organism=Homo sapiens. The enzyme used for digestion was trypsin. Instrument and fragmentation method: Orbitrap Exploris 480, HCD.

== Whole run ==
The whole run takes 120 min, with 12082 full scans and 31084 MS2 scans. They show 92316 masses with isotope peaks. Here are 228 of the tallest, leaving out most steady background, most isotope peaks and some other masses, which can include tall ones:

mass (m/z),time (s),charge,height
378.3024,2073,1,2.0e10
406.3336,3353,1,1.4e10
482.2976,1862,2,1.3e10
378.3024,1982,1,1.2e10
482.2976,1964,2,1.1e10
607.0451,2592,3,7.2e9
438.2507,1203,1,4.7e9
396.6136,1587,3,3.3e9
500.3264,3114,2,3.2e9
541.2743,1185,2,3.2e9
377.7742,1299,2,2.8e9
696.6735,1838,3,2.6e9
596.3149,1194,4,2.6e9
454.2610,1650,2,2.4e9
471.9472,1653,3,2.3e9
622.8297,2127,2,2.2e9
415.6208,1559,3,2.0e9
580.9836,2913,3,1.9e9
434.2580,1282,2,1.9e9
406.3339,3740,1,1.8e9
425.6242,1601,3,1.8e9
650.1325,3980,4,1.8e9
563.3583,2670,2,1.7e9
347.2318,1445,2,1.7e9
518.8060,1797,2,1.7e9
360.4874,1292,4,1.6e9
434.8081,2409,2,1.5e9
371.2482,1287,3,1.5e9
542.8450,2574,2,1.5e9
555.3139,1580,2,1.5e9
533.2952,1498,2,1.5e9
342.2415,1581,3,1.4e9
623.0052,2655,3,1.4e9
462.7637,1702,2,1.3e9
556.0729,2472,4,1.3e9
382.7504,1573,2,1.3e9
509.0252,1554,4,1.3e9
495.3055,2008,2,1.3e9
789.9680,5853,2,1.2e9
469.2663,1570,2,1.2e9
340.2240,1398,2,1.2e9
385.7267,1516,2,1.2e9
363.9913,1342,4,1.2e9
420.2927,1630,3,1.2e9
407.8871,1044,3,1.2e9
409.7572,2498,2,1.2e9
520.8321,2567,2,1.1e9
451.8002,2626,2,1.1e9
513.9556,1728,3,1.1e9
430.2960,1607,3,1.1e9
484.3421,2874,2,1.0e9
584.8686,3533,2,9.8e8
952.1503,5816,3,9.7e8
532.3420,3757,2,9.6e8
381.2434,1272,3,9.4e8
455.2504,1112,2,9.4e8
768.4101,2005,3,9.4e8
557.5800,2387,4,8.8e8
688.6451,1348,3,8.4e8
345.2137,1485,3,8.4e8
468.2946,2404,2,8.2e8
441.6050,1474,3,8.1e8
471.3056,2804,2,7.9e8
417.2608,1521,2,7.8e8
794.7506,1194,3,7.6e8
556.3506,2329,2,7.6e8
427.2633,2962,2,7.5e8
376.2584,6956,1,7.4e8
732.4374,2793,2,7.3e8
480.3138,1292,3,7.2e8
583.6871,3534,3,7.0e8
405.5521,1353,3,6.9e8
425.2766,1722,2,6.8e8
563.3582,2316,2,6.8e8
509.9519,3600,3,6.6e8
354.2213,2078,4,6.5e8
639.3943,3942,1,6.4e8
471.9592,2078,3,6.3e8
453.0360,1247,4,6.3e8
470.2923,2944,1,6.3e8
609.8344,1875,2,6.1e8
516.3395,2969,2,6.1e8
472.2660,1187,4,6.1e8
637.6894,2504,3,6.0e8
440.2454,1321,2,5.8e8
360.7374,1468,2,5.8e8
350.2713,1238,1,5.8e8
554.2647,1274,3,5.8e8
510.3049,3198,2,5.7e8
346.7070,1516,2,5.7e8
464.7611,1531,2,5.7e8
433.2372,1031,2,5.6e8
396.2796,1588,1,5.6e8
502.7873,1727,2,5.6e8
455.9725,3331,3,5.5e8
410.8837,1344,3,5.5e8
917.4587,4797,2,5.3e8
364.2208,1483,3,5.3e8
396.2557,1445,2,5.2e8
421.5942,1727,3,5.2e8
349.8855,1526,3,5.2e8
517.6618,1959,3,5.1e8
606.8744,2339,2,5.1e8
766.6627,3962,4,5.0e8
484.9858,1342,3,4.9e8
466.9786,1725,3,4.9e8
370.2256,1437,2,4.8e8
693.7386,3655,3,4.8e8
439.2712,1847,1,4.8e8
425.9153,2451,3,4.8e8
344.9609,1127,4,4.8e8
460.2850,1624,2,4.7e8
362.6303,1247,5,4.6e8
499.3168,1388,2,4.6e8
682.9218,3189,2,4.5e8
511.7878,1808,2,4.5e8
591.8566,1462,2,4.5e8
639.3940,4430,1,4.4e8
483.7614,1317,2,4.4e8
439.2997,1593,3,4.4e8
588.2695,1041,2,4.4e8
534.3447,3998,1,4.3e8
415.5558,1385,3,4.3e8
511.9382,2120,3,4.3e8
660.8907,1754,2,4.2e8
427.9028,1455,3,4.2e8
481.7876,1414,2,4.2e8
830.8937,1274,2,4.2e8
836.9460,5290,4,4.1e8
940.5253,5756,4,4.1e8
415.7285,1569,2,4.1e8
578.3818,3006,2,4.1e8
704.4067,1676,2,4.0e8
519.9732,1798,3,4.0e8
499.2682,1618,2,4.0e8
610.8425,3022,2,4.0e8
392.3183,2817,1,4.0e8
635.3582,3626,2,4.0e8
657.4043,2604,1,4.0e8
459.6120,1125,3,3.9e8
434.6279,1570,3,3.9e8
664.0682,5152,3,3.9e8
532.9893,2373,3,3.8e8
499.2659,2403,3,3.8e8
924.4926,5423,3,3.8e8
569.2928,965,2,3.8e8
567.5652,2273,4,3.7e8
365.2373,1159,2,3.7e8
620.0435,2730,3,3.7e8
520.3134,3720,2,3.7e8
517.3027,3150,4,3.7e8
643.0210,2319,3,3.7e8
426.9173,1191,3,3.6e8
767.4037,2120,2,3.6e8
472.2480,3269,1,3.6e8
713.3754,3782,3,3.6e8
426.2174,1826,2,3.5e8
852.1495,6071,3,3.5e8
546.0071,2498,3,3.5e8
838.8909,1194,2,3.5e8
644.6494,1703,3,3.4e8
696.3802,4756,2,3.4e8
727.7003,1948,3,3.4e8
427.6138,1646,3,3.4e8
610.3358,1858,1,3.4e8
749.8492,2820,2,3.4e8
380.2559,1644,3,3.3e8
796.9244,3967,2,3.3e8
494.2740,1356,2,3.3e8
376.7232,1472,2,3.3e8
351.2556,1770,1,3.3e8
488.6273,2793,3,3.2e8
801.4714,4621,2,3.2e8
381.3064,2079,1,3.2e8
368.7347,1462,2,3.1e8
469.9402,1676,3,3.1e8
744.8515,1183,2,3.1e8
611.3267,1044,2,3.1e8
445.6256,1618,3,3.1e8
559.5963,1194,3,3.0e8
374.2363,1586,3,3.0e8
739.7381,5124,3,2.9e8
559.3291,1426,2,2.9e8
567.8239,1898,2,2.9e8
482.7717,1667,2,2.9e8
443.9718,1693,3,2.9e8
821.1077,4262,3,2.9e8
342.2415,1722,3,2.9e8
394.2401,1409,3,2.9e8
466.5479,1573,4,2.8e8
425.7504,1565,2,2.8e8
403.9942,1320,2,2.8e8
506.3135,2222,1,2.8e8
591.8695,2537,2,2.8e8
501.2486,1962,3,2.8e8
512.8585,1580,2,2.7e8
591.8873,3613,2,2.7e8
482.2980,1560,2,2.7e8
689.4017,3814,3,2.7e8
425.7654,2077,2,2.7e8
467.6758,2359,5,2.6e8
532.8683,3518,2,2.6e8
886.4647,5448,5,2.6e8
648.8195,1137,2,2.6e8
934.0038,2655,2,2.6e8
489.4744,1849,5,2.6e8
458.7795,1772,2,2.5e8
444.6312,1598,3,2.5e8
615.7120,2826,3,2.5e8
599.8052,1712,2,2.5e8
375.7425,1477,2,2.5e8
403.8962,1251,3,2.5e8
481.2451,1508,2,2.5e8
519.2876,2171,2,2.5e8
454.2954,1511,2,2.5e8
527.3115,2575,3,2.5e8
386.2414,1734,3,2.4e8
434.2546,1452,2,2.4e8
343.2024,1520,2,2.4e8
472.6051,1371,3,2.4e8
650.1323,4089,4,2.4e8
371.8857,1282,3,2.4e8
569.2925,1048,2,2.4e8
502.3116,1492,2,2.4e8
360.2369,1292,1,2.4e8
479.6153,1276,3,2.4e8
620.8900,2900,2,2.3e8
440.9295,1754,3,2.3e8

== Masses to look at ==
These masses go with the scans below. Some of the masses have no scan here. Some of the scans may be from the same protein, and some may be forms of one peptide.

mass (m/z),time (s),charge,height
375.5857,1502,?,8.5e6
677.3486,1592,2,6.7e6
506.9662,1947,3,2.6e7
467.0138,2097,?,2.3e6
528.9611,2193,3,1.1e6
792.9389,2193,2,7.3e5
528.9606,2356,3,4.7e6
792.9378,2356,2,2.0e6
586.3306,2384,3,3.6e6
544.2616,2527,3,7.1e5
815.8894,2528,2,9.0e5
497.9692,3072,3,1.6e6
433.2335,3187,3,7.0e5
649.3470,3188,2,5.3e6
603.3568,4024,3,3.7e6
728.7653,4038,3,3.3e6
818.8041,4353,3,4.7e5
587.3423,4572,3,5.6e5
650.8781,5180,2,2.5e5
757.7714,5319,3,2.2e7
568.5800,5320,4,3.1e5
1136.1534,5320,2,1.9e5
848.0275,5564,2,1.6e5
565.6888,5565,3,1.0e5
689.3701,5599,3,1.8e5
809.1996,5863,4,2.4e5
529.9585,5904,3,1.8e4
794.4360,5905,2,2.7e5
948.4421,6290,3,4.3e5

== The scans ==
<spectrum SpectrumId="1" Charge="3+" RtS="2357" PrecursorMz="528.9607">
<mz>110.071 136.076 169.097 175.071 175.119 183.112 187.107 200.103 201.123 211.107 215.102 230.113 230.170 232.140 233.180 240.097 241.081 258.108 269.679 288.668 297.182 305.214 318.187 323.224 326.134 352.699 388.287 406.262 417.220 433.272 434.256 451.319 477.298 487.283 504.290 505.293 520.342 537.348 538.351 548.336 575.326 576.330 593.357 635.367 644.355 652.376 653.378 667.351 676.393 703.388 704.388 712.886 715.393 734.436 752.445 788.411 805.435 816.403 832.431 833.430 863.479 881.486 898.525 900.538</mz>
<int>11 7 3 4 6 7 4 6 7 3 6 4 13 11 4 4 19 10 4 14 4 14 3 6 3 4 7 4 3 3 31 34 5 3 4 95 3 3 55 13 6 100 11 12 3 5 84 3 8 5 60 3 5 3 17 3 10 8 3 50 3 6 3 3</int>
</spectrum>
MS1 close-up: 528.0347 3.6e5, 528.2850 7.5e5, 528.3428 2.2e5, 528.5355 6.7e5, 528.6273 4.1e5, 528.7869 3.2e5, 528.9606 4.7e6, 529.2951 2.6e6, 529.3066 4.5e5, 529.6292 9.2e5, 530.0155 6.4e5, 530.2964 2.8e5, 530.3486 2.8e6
Labelled peaks: 451.319 y1, 538.351 y2, 269.679 y2(2+), 653.378 y3, 752.445 y4, 881.486 y5, 434.256 b1, 505.293 b2, 576.330 b3, 704.388 b4, 833.430 b5, 520.342 y2-H2O, 635.367 y3-H2O, 318.187 y3-H2O(2+), 734.436 y4-H2O, 863.479 y5-H2O, 487.283 b2-H2O, 816.403 b5-NH3, 406.262 a1, 477.298 a2, 548.336 a3, 676.393 a4, 805.435 a5, 187.107 internal VD-CO, 200.103 internal AQ, 215.102 internal VD, 230.113 internal QE-CO, 240.097 internal QE-H2O, 258.108 internal QE, 305.214 whole tag
Potential peptides:
* (+304.21)-EAAQEVDSK(+304.21): 99%

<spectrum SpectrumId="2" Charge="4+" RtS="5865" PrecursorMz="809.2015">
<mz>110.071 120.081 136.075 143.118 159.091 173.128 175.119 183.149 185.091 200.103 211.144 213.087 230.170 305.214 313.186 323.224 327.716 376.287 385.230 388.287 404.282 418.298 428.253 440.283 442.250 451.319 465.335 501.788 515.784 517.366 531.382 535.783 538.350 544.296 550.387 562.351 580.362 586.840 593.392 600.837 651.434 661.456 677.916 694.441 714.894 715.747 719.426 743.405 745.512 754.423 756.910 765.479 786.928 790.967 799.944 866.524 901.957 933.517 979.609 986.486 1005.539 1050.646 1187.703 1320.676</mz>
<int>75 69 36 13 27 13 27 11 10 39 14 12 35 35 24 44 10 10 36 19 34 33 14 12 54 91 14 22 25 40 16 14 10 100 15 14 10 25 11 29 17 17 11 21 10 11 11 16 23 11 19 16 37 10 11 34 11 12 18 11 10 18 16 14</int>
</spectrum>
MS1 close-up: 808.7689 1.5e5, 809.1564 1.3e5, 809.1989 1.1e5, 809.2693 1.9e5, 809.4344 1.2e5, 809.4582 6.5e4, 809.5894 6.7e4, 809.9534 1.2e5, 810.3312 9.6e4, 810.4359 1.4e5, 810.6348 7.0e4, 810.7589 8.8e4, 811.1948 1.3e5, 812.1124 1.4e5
Labelled peaks: nothing assigned
Potential peptides: no reliable match

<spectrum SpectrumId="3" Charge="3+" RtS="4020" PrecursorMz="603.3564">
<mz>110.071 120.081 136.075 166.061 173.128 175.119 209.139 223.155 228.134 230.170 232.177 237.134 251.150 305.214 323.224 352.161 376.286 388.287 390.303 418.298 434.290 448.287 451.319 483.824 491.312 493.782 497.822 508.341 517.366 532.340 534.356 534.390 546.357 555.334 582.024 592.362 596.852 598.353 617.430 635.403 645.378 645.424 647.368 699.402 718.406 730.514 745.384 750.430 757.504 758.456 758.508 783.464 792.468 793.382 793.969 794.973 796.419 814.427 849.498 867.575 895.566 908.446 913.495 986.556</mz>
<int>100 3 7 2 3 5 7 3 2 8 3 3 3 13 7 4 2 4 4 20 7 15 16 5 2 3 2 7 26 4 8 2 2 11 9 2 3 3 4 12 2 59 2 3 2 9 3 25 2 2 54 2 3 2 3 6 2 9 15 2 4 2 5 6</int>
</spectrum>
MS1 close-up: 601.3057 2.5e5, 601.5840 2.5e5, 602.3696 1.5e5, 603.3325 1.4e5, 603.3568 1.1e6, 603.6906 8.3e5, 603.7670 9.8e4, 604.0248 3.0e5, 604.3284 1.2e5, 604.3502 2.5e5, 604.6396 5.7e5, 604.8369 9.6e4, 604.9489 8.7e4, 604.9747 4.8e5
Labelled peaks: 451.319 y1, 598.353 y2, 699.402 y3, 814.427 y4, 913.495 y5, 418.298 b1, 517.366 b2, 645.424 b3, 758.508 b4, 895.566 b5, 448.287 b5(2+), 497.822 b6(2+), 555.334 b7(2+), 434.290 y1-NH3, 534.356 y2-CH4SO, 635.403 y3-CH4SO, 750.430 y4-CH4SO, 796.419 y4-H2O, 849.498 y5-CH4SO, 986.556 y6-CH4SO, 596.852 b8-H2O(2+), 390.303 a1, 617.430 a3, 730.514 a4, 867.575 a5, 582.024 precursor-CH4SO(3+), 209.139 internal HV-CO, 223.155 internal IH-CO, 228.134 internal VQ, 237.134 internal HV, 251.150 internal IH, 352.161 internal HVD, 110.071 imm H, 305.214 whole tag
Potential peptides:
* (+304.21)-LVQIHVDTM(+15.99)K(+304.21): 99%

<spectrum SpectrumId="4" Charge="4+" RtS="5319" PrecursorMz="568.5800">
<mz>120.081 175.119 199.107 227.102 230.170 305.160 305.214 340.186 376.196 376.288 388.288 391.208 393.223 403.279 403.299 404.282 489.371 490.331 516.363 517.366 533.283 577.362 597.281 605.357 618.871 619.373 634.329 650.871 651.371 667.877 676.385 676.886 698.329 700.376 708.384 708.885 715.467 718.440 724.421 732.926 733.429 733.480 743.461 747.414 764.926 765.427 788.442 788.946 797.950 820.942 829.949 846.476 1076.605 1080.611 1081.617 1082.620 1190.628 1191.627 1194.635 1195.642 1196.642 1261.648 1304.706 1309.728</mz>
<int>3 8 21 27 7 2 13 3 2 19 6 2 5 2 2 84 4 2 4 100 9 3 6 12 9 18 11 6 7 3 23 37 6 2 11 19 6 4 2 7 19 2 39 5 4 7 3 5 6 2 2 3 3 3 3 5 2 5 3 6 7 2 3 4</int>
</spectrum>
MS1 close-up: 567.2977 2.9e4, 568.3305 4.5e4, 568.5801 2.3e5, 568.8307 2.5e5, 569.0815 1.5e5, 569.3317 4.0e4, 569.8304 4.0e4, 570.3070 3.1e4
Labelled peaks: 175.119 y1, 393.223 y3, 597.281 y5, 698.329 y6, 650.871 y9(2+), 708.384 y10(2+), 764.926 y11(2+), 404.282 b1, 517.366 b2, 743.461 b4, 305.160 y2-NH3, 376.196 y3-NH3, 533.283 y5-CH4SO, 634.329 y6-CH4SO, 747.414 y7-CH4SO, 618.871 y9-CH4SO(2+), 676.385 y10-CH4SO(2+), 732.926 y11-CH4SO(2+), 376.288 a1, 489.371 a2, 715.467 a4, 199.107 internal PE-CO, 227.102 internal PE, 340.186 internal IPE, 490.331 internal GK(+304.21), 605.357 internal N(+0.98)GK(+304.21), 718.440 internal LN(+0.98)GK(+304.21), 120.081 imm F, 305.214 whole tag, 651.371 y9(2+) isotope, 676.886 y10-CH4SO(2+) isotope, 708.885 y10(2+) isotope
Potential peptides:
* (+304.21)-VIPELN(+0.98)GK(+304.21)LTGM(+15.99)AFR: 98%

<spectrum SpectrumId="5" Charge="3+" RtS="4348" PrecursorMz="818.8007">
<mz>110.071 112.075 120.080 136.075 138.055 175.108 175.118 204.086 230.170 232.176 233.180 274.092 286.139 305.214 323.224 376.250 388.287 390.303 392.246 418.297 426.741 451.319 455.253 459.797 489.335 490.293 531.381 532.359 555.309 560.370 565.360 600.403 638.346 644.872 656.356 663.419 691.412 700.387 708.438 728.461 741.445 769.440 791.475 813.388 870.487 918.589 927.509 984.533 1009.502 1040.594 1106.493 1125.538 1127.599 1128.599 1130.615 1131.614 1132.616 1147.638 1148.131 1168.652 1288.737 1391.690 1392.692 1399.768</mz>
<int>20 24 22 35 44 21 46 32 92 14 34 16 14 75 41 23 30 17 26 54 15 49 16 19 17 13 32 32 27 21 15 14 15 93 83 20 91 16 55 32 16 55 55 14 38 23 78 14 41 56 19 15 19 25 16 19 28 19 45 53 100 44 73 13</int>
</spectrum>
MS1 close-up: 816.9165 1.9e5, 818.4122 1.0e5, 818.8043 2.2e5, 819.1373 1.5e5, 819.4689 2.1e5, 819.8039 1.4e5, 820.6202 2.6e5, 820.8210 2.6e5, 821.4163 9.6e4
Labelled peaks: 175.118 y1, 1009.502 y11, 1391.690 y15, 376.250 b1, 489.335 b2, 560.370 b3, 532.359 b5(2+), 136.075 imm Y, 305.214 whole tag, 1392.692 y15 isotope
Potential peptides:
* (+304.21)-ALAAK(+304.21)PGLDTYSLGGGGAAR: 90%

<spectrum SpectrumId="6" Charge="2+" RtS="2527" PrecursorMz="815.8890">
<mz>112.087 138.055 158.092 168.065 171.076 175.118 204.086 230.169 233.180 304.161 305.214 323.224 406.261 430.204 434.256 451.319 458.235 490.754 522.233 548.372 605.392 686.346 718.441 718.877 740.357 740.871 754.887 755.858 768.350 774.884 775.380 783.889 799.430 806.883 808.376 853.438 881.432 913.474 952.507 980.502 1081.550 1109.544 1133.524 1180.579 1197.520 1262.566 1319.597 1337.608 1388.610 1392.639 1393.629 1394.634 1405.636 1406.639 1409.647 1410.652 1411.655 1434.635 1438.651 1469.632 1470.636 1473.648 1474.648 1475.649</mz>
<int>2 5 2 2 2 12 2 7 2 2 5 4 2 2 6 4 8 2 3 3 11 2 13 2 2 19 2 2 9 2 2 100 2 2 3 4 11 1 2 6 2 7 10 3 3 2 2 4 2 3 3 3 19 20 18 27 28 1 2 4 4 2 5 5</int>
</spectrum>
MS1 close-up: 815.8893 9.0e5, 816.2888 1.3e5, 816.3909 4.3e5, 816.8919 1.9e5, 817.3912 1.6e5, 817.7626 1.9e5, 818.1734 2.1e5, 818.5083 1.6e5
Labelled peaks: 175.118 y1, 304.161 y2, 522.233 y4, 1197.520 y10, 434.256 b1, 768.350 b4, 881.432 b5, 980.502 b6, 1109.544 b7, 1180.579 b8, 158.092 y1-NH3, 458.235 y4-CH4SO, 686.346 y6-CH4SO, 799.430 y7-CH4SO, 913.474 y8-CH4SO, 1133.524 y10-CH4SO, 1438.651 b10-H2O, 406.261 a1, 740.357 a4, 853.438 a5, 952.507 a6, 1081.550 a7, 783.889 precursor-CH4SO(2+), 806.883 precursor-H2O(2+), 112.087 imm R-NH3, 305.214 whole tag
Potential peptides:
* (+304.21)-EGM(+31.99)NIVEAM(+15.99)ER: 90%

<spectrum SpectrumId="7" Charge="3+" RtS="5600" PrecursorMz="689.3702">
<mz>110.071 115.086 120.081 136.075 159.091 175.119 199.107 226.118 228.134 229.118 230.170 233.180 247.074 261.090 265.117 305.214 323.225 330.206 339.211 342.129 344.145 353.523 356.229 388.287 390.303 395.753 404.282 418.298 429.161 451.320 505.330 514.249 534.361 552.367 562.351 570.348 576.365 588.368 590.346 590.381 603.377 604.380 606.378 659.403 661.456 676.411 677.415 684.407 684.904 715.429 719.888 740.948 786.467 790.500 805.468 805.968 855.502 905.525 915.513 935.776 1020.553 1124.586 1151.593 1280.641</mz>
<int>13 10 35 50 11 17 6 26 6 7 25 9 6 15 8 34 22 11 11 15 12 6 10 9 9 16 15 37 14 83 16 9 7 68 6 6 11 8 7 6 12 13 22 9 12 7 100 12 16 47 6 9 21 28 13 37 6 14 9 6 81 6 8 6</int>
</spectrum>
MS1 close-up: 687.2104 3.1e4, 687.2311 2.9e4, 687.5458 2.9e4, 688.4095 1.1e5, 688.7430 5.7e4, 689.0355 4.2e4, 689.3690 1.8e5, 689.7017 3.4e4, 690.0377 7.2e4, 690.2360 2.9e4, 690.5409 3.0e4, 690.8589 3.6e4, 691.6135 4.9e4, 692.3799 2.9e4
Labelled peaks: 451.320 y1, 552.367 y2, 715.429 y3, 786.467 y4, 915.513 y5, 418.298 b1, 505.330 b2, 606.378 b3, 677.415 b4, 790.500 b5, 905.525 b6, 1020.553 b7, 1151.593 b8, 1280.641 b9, 534.361 y2-H2O, 588.368 b3-H2O, 659.403 b4-H2O, 390.303 a1, 229.118 internal ID, 247.074 internal DM, 261.090 internal ME, 265.117 internal YT, 344.145 internal IDD, 136.075 imm Y, 305.214 whole tag
Potential peptides:
* (+304.21)-ISTAIDDMEAYTK(+304.21): 99%

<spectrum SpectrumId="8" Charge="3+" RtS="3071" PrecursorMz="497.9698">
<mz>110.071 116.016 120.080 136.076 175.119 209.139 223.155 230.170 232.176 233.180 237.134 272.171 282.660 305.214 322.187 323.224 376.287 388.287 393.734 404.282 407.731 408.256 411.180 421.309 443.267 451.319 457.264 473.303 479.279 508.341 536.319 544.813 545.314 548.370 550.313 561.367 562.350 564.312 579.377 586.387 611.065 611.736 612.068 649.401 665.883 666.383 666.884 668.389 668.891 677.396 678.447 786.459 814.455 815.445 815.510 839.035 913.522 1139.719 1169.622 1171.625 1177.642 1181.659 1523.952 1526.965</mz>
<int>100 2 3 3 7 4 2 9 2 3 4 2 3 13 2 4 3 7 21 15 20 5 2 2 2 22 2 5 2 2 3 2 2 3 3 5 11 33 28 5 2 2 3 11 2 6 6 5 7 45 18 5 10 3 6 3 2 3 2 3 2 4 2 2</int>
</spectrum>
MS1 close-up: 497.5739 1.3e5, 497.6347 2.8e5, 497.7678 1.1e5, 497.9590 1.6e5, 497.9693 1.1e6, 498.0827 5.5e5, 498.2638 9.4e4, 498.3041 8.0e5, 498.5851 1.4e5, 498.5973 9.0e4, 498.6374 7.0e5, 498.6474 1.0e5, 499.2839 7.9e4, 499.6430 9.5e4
Labelled peaks: 451.319 y1, 579.377 y2, 678.447 y3, 815.510 y4, 408.256 y4(2+), 544.813 y6(2+), 404.282 b1, 564.312 b2, 677.396 b3, 814.455 b4, 407.731 b4(2+), 913.522 b5, 457.264 b5(2+), 561.367 y2-H2O, 562.350 y2-NH3, 376.287 a1, 536.319 a2, 649.401 a3, 786.459 a4, 209.139 internal HV-CO, 237.134 internal HV, 411.180 internal C(+57.02)LH, 110.071 imm H, 305.214 whole tag, 545.314 y6(2+) isotope
Potential peptides:
* (+304.21)-VC(+57.02)LHVQK(+304.21): 99%

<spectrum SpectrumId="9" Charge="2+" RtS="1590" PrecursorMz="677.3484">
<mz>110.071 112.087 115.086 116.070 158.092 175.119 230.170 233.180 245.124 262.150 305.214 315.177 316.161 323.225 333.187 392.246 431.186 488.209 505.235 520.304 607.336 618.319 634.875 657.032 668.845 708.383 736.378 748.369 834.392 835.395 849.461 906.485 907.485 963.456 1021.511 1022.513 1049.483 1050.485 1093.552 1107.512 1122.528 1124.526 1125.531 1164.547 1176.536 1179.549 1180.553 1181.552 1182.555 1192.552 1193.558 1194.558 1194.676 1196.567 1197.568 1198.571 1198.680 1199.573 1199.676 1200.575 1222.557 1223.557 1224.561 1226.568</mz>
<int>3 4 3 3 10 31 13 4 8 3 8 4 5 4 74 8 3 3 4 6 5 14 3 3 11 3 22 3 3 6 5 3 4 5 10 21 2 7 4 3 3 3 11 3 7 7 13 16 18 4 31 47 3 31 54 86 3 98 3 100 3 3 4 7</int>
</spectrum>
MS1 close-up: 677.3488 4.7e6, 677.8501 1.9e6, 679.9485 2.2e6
Labelled peaks: 175.119 y1, 262.150 y2, 333.187 y3, 505.235 y5, 618.319 y6, 736.378 b3, 849.461 b4, 906.485 b5, 1021.511 b6, 158.092 y1-NH3, 245.124 y2-NH3, 315.177 y3-H2O, 316.161 y3-NH3, 431.186 y4-NH3, 488.209 y5-NH3, 708.383 a3, 112.087 imm R-NH3, 305.214 whole tag
Potential peptides:
* (+304.21)-RC(+57.02)DIGDASR: 99%

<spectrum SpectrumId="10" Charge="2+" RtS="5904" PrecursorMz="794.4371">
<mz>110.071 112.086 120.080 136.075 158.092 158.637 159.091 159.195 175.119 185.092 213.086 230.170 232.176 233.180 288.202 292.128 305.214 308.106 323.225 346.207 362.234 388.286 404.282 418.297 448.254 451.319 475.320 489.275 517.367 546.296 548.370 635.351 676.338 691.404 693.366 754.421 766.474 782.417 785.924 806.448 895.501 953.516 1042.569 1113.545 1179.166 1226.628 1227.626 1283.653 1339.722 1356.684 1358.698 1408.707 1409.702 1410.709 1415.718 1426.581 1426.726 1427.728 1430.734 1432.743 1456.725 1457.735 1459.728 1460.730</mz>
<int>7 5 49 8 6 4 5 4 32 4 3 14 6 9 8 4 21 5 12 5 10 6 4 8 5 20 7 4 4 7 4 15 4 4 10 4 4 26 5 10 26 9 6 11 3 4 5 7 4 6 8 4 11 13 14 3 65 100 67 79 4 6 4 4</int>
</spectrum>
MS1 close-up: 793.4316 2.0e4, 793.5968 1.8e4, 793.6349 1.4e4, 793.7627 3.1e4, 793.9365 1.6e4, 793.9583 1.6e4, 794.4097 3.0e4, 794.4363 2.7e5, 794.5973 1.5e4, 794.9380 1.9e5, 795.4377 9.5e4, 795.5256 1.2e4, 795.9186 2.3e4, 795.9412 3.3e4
Labelled peaks: 175.119 y1, 288.202 y2, 489.275 y4, 546.296 y5, 693.366 y6, 806.448 y7, 953.516 y8, 1113.545 y9, 1226.628 y10, 362.234 b1, 475.320 b2, 635.351 b3, 782.417 b4, 895.501 b5, 1042.569 b6, 158.092 y1-NH3, 676.338 y6-NH3, 1283.653 b9-NH3, 754.421 a4, 785.924 precursor-NH3(2+), 292.128 internal FGS, 112.086 imm R-NH3, 120.080 imm F, 305.214 whole tag, 1227.626 y10 isotope
Potential peptides:
* (+304.21)-GLC(+57.02)FLFGSNLR: 99%

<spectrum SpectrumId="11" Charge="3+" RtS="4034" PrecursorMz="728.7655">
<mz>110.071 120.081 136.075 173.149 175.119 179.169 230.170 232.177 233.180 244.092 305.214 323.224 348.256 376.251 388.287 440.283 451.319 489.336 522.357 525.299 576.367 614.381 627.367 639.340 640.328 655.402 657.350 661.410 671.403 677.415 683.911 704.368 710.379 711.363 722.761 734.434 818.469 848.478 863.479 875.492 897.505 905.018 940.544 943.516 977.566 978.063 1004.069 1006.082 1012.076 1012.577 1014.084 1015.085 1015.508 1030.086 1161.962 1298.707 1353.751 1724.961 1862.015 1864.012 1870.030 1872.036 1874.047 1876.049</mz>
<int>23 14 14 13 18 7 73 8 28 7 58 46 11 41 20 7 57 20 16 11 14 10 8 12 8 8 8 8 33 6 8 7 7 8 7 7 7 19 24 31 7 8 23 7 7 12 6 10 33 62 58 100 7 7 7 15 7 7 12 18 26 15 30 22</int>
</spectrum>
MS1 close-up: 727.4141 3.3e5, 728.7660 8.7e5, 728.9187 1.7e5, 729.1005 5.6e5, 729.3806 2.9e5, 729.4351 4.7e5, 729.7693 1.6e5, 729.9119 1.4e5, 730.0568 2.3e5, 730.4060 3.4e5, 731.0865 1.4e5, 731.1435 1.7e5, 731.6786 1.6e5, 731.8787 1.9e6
Labelled peaks: 451.319 y1, 614.381 y2, 671.403 y3, 818.469 y4, 875.492 y5, 848.478 y10(2+), 905.018 y11(2+), 376.251 b1, 489.336 b2, 576.367 b3, 677.415 b4, 734.434 b5, 655.402 b7(2+), 683.911 b8(2+), 348.256 a1, 722.761 precursor-H2O(3+), 120.081 imm F, 136.075 imm Y, 305.214 whole tag
Potential peptides:
* (+304.21)-ALSTGE(+14.02)K(+304.21)GFGYK(+304.21): 90%

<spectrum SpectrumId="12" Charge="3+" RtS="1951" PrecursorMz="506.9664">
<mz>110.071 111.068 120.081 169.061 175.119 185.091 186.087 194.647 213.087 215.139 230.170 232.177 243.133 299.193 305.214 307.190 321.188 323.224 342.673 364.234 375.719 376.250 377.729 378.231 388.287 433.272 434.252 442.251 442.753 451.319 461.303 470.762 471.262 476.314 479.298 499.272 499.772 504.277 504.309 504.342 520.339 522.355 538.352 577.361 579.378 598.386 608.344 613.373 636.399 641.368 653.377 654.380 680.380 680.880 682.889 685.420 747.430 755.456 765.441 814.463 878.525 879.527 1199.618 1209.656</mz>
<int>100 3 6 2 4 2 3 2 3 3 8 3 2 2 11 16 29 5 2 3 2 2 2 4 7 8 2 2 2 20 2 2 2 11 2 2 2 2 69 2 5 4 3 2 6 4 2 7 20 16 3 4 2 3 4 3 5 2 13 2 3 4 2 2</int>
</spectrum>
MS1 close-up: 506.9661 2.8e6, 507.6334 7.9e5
Labelled peaks: 451.319 y1, 522.355 y2, 579.378 y3, 636.399 y4, 765.441 y5, 878.525 y6, 376.250 b1, 433.272 b2, 504.309 b3, 641.368 b4, 321.188 b4(2+), 377.729 b5(2+), 442.251 b6(2+), 470.762 b7(2+), 499.272 b8(2+), 504.342 y2-H2O, 476.314 a3, 613.373 a4, 186.087 internal GGA, 215.139 internal LQ(+0.98)-CO, 243.133 internal LQ(+0.98), 110.071 imm H, 305.214 whole tag, 442.753 b6(2+) isotope, 471.262 b7(2+) isotope, 499.772 b8(2+) isotope, 879.527 y6 isotope
Potential peptides:
* (+304.21)-AGAHLQ(+0.98)GGAK(+304.21): 99%

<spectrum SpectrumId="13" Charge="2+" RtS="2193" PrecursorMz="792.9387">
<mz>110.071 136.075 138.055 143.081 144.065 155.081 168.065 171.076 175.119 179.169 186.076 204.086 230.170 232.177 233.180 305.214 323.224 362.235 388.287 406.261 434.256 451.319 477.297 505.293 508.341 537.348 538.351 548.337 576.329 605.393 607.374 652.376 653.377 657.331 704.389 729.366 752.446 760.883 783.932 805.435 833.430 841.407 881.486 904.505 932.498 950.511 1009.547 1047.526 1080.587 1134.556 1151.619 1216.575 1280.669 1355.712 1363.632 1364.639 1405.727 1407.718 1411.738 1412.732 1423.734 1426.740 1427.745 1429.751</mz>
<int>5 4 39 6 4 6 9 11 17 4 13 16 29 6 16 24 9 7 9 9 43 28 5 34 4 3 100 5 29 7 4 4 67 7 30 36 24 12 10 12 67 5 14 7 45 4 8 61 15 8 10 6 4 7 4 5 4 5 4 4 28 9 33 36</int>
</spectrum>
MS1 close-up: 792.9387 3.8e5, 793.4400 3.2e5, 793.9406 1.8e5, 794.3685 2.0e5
The same neutral mass as scan 1, in a different charge state, but 3 min earlier. Shared peaks include scan 1's b3, b4, b5, y1, y2, y3, y4 and y5.
Labelled peaks: 451.319 y1, 538.351 y2, 653.377 y3, 752.446 y4, 881.486 y5, 1009.547 y6, 1080.587 y7, 1151.619 y8, 434.256 b1, 505.293 b2, 576.329 b3, 704.389 b4, 833.430 b5, 932.498 b6, 1047.526 b7, 1134.556 b8, 406.261 a1, 477.297 a2, 548.337 a3, 805.435 a5, 904.505 a6, 783.932 precursor-H2O(2+), 143.081 internal AA, 305.214 whole tag
Potential peptides:
* (+304.21)-EAAQEVDSK(+304.21): 99%

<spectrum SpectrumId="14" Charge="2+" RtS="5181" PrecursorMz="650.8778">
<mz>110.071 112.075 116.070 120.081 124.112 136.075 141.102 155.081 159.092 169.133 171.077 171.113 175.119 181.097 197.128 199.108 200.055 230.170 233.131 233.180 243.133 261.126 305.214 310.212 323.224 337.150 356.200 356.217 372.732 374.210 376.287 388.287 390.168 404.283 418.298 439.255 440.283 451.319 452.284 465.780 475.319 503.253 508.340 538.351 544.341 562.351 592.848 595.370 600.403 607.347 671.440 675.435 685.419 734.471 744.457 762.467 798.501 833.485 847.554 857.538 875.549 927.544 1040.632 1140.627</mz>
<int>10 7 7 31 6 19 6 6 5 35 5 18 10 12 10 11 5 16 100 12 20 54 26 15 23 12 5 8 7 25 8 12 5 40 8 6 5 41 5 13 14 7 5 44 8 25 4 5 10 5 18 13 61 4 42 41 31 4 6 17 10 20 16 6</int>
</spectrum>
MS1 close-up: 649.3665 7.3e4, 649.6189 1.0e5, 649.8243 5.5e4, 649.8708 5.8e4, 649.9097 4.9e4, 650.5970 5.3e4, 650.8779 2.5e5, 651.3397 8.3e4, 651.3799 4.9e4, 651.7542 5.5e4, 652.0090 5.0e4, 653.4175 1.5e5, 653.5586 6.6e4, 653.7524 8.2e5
Labelled peaks: 451.319 y1, 538.351 y2, 685.419 y3, 798.501 y4, 927.544 y5, 1040.632 y6, 261.126 b2, 374.210 b3, 503.253 b4, 197.128 b2-CH4SO, 310.212 b3-CH4SO, 356.200 b3-H2O, 439.255 b4-CH4SO, 233.131 a2, 356.217 internal ILE, 120.081 imm F, 305.214 whole tag
Potential peptides:
* M(+15.99)ILELFSK(+304.21): 99%

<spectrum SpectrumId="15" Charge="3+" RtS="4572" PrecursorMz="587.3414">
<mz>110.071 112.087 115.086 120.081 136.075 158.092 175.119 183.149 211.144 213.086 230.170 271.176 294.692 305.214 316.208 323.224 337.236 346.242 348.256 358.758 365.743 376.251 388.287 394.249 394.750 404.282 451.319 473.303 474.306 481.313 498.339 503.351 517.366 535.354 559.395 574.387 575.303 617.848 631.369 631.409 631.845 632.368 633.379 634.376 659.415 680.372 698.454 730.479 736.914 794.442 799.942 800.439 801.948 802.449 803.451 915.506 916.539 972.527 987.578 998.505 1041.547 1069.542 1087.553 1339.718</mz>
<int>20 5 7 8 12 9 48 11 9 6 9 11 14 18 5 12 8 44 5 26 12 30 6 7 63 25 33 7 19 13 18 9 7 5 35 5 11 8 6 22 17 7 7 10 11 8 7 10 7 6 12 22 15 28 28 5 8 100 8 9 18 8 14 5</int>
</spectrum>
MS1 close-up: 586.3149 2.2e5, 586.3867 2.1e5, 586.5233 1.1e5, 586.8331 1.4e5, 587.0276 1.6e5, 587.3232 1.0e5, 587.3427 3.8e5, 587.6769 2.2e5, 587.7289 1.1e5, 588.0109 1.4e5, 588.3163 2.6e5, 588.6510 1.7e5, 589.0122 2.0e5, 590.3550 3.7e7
Labelled peaks: 175.119 y1, 498.339 y4, 698.454 y6, 915.506 y8, 972.527 y9, 1087.553 y10, 404.282 b1, 517.366 b2, 337.236 b3(2+), 394.750 b4(2+), 575.303 b8(2+), 631.845 b9(2+), 680.372 b10(2+), 736.914 b11(2+), 158.092 y1-NH3, 271.176 y2-NH3, 481.313 y4-NH3, 1069.542 y10-H2O, 1339.718 y12-NH3, 112.087 imm R-NH3, 305.214 whole tag
Potential peptides:
* (+304.21)-VLRDGGC(+57.02)SLPILR: 99%
Looks chimeric with: (+304.21)-VVAGVANALAHK(+304.21), 3+, precursor 586.70. Ions: 451.319 y1, 503.351 b2, 574.387 b3, 631.409 b4, 659.415 y3, 730.479 b5

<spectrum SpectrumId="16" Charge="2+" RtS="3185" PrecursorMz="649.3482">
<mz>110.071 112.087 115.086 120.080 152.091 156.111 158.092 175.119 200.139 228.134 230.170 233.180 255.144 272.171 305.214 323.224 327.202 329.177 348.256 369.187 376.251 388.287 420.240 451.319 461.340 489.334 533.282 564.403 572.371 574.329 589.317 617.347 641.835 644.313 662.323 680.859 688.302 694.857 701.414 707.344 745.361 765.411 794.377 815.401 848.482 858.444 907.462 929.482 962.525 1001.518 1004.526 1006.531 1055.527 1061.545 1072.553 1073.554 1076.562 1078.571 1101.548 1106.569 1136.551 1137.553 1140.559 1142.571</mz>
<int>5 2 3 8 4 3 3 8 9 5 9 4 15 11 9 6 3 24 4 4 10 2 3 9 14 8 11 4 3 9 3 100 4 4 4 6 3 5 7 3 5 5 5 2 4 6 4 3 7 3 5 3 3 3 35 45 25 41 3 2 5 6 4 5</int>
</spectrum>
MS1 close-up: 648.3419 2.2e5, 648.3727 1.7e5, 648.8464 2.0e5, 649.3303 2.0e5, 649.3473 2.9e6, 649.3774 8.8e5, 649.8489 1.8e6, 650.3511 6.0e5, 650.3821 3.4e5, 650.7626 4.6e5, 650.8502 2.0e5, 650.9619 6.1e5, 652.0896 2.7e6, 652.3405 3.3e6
Labelled peaks: 175.119 y1, 272.171 y2, 533.282 y4, 662.323 y5, 376.251 b1, 489.334 b2, 765.411 b4, 158.092 y1-NH3, 255.144 y2-NH3, 369.187 y3-NH3, 644.313 y5-H2O, 745.361 y6-CH4SO, 858.444 y7-CH4SO, 572.371 b3-CH4SO, 701.414 b4-CH4SO, 848.482 b5-CH4SO, 962.525 b6-CH4SO, 348.256 a1, 461.340 a2, 617.347 precursor-CH4SO(2+), 112.087 imm R-NH3, 120.080 imm F, 305.214 whole tag
Potential peptides:
* (+304.21)-AIM(+15.99)EFNPR: 99%

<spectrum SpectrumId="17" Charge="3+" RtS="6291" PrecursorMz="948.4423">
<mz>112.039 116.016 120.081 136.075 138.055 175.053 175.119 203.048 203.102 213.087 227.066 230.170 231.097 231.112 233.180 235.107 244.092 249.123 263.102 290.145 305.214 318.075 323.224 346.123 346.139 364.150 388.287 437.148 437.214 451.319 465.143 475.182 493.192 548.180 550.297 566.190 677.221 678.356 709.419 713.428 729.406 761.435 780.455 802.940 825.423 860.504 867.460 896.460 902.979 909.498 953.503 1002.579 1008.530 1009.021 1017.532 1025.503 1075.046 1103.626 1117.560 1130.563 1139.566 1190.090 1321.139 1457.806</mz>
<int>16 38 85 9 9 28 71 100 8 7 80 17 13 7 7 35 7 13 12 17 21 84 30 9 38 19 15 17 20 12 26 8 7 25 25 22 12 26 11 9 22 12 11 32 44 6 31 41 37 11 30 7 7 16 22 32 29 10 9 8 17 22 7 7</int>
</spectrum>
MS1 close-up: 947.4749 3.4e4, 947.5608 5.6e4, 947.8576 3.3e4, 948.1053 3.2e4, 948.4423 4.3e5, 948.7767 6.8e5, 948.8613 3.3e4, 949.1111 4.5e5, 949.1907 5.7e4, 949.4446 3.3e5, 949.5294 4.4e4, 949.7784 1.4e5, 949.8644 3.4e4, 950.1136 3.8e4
Labelled peaks: 175.119 y1, 290.145 y2, 437.214 y3, 550.297 y4, 678.356 y5, 825.423 y6, 896.460 y7, 1025.503 y8, 1457.806 y9, 729.406 y9(2+), 802.940 y10(2+), 867.460 y11(2+), 902.979 y12(2+), 953.503 y13(2+), 1017.532 y14(2+), 1075.046 y15(2+), 1139.566 y16(2+), 1190.090 y17(2+), 1321.139 y19(2+), 203.048 b1, 318.075 b2, 465.143 b3, 566.190 b4, 1008.530 y14-H2O(2+), 1009.021 y14-NH3(2+), 1130.563 y16-H2O(2+), 548.180 b4-H2O, 677.221 b5-H2O, 175.053 a1, 437.148 a3, 203.102 internal TE-CO, 213.087 internal TE-H2O, 231.097 internal TE, 231.112 internal FT-H2O, 235.107 internal DF-CO, 244.092 internal DQ, 249.123 internal FT, 263.102 internal DF, 346.123 internal TED, 346.139 internal DFT-H2O, 364.150 internal DFT, 493.192 internal DFTE, 709.419 internal EFK(+304.21), 780.455 internal AEFK(+304.21), 120.081 imm F, 305.214 whole tag
Potential peptides:
* (+42.01)-C(+57.02)DFTEDQTAEFK(+304.21)EAFQLFDR: 99%

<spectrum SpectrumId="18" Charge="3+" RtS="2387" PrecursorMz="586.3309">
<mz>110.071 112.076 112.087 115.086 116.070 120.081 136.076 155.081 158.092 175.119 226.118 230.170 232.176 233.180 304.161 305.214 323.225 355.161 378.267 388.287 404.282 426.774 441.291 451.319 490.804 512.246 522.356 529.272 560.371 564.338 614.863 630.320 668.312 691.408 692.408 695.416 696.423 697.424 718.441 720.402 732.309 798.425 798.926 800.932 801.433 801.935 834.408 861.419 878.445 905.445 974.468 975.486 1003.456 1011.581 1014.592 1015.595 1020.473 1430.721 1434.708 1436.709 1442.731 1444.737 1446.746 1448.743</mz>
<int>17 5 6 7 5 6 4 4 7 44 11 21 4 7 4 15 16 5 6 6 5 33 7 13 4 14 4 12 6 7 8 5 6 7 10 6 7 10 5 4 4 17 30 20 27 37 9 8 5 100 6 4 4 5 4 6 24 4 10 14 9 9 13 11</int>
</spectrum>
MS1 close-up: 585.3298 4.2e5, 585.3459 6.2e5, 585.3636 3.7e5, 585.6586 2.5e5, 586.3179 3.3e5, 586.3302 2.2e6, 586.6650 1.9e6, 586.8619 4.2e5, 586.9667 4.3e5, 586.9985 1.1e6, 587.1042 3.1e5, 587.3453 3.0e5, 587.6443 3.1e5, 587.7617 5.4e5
Labelled peaks: 175.119 y1, 304.161 y2, 529.272 y4, 630.320 y5, 834.408 y7, 905.445 y8, 1020.473 y9, 426.774 b2(2+), 490.804 b4(2+), 564.338 b5(2+), 614.863 b6(2+), 158.092 y1-NH3, 512.246 y4-NH3, 355.161 internal PQE, 112.087 imm R-NH3, 120.081 imm F, 305.214 whole tag
Potential peptides:
* (+304.21)-K(+304.21)N(+0.98)AGFTPQER: 99%

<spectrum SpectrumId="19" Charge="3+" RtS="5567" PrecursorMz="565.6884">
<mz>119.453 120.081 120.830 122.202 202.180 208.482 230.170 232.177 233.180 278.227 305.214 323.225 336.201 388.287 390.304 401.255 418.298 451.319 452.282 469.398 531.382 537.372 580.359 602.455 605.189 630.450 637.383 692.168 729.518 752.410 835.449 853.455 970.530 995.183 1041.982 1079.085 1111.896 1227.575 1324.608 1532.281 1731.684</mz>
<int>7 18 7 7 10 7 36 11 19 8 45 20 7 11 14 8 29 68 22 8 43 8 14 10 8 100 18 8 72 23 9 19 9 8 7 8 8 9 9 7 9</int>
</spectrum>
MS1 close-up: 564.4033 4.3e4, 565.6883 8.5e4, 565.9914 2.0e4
Labelled peaks: 451.319 y1, 580.359 y2, 637.383 y3, 752.410 y4, 853.455 y5, 418.298 b1, 531.382 b2, 630.450 b3, 729.518 b4, 835.449 y5-H2O, 390.304 a1, 602.455 a3, 305.214 whole tag
Potential peptides:
* (+304.21)-ILVVITDGEK(+304.21): 99%

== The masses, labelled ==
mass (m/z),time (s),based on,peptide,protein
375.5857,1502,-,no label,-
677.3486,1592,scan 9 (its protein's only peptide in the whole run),(+304.21)-RC(+57.02)DIGDASR,TUT4 (rests on one peptide)
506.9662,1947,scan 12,(+304.21)-AGAHLQ(+0.98)GGAK(+304.21),GAPDH
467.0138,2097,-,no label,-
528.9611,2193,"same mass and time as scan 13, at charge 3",(+304.21)-EAAQEVDSK(+304.21),SULF1
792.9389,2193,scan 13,(+304.21)-EAAQEVDSK(+304.21),SULF1
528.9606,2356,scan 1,(+304.21)-EAAQEVDSK(+304.21),SULF1
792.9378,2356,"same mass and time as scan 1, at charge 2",(+304.21)-EAAQEVDSK(+304.21),SULF1
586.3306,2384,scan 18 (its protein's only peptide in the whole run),(+304.21)-K(+304.21)N(+0.98)AGFTPQER,APEX1 (rests on one peptide)
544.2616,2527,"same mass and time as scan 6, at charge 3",(+304.21)-EGM(+31.99)NIVEAM(+15.99)ER,PPIA
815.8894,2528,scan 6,(+304.21)-EGM(+31.99)NIVEAM(+15.99)ER,PPIA
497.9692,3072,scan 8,(+304.21)-VC(+57.02)LHVQK(+304.21),ITGAM
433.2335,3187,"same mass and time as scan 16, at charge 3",(+304.21)-AIM(+15.99)EFNPR,ITGAM
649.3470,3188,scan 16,(+304.21)-AIM(+15.99)EFNPR,ITGAM
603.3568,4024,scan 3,(+304.21)-LVQIHVDTM(+15.99)K(+304.21),SAMHD1
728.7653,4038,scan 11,(+304.21)-ALSTGE(+14.02)K(+304.21)GFGYK(+304.21),PPIA
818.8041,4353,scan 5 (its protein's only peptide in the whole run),(+304.21)-ALAAK(+304.21)PGLDTYSLGGGGAAR,NAGLU (rests on one peptide)
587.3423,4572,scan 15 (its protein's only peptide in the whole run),(+304.21)-VLRDGGC(+57.02)SLPILR,LTBP4 (rests on one peptide)
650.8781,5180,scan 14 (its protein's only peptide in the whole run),M(+15.99)ILELFSK(+304.21),GSTO1 (rests on one peptide)
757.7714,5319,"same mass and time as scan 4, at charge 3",(+304.21)-VIPELN(+0.98)GK(+304.21)LTGM(+15.99)AFR,GAPDH
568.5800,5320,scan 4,(+304.21)-VIPELN(+0.98)GK(+304.21)LTGM(+15.99)AFR,GAPDH
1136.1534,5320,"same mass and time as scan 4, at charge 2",(+304.21)-VIPELN(+0.98)GK(+304.21)LTGM(+15.99)AFR,GAPDH
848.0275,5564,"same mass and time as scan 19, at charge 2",(+304.21)-ILVVITDGEK(+304.21),ITGAM
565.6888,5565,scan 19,(+304.21)-ILVVITDGEK(+304.21),ITGAM
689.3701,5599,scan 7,(+304.21)-ISTAIDDMEAYTK(+304.21),SAMHD1
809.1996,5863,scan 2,no label,-
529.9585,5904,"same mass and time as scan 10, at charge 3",(+304.21)-GLC(+57.02)FLFGSNLR,ITGAM
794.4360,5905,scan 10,(+304.21)-GLC(+57.02)FLFGSNLR,ITGAM
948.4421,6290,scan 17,(+42.01)-C(+57.02)DFTEDQTAEFK(+304.21)EAFQLFDR,MYL6

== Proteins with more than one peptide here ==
- Scans 3 and 7: 2 peptides of Deoxynucleoside triphosphate triphosphohydrolase SAMHD1 (SAMHD1, Q9Y3Z3). These scans cover residues 107-116 and 409-421 of its 626 residues.
- Scans 4 and 12: 2 peptides of Glyceraldehyde-3-phosphate dehydrogenase (GAPDH, P04406). These scans cover residues 108-117 and 220-234 of its 335 residues.
- Scans 6 and 11: 2 peptides of Peptidyl-prolyl cis-trans isomerase A (PPIA, P62937). These scans cover residues 38-49 and 134-144 of its 165 residues.
- Scans 8, 10, 16 and 19: 4 peptides of Integrin alpha-M (ITGAM, P11215). These scans cover residues 121-131, 252-261, 622-629 and 653-659 of its 1152 residues.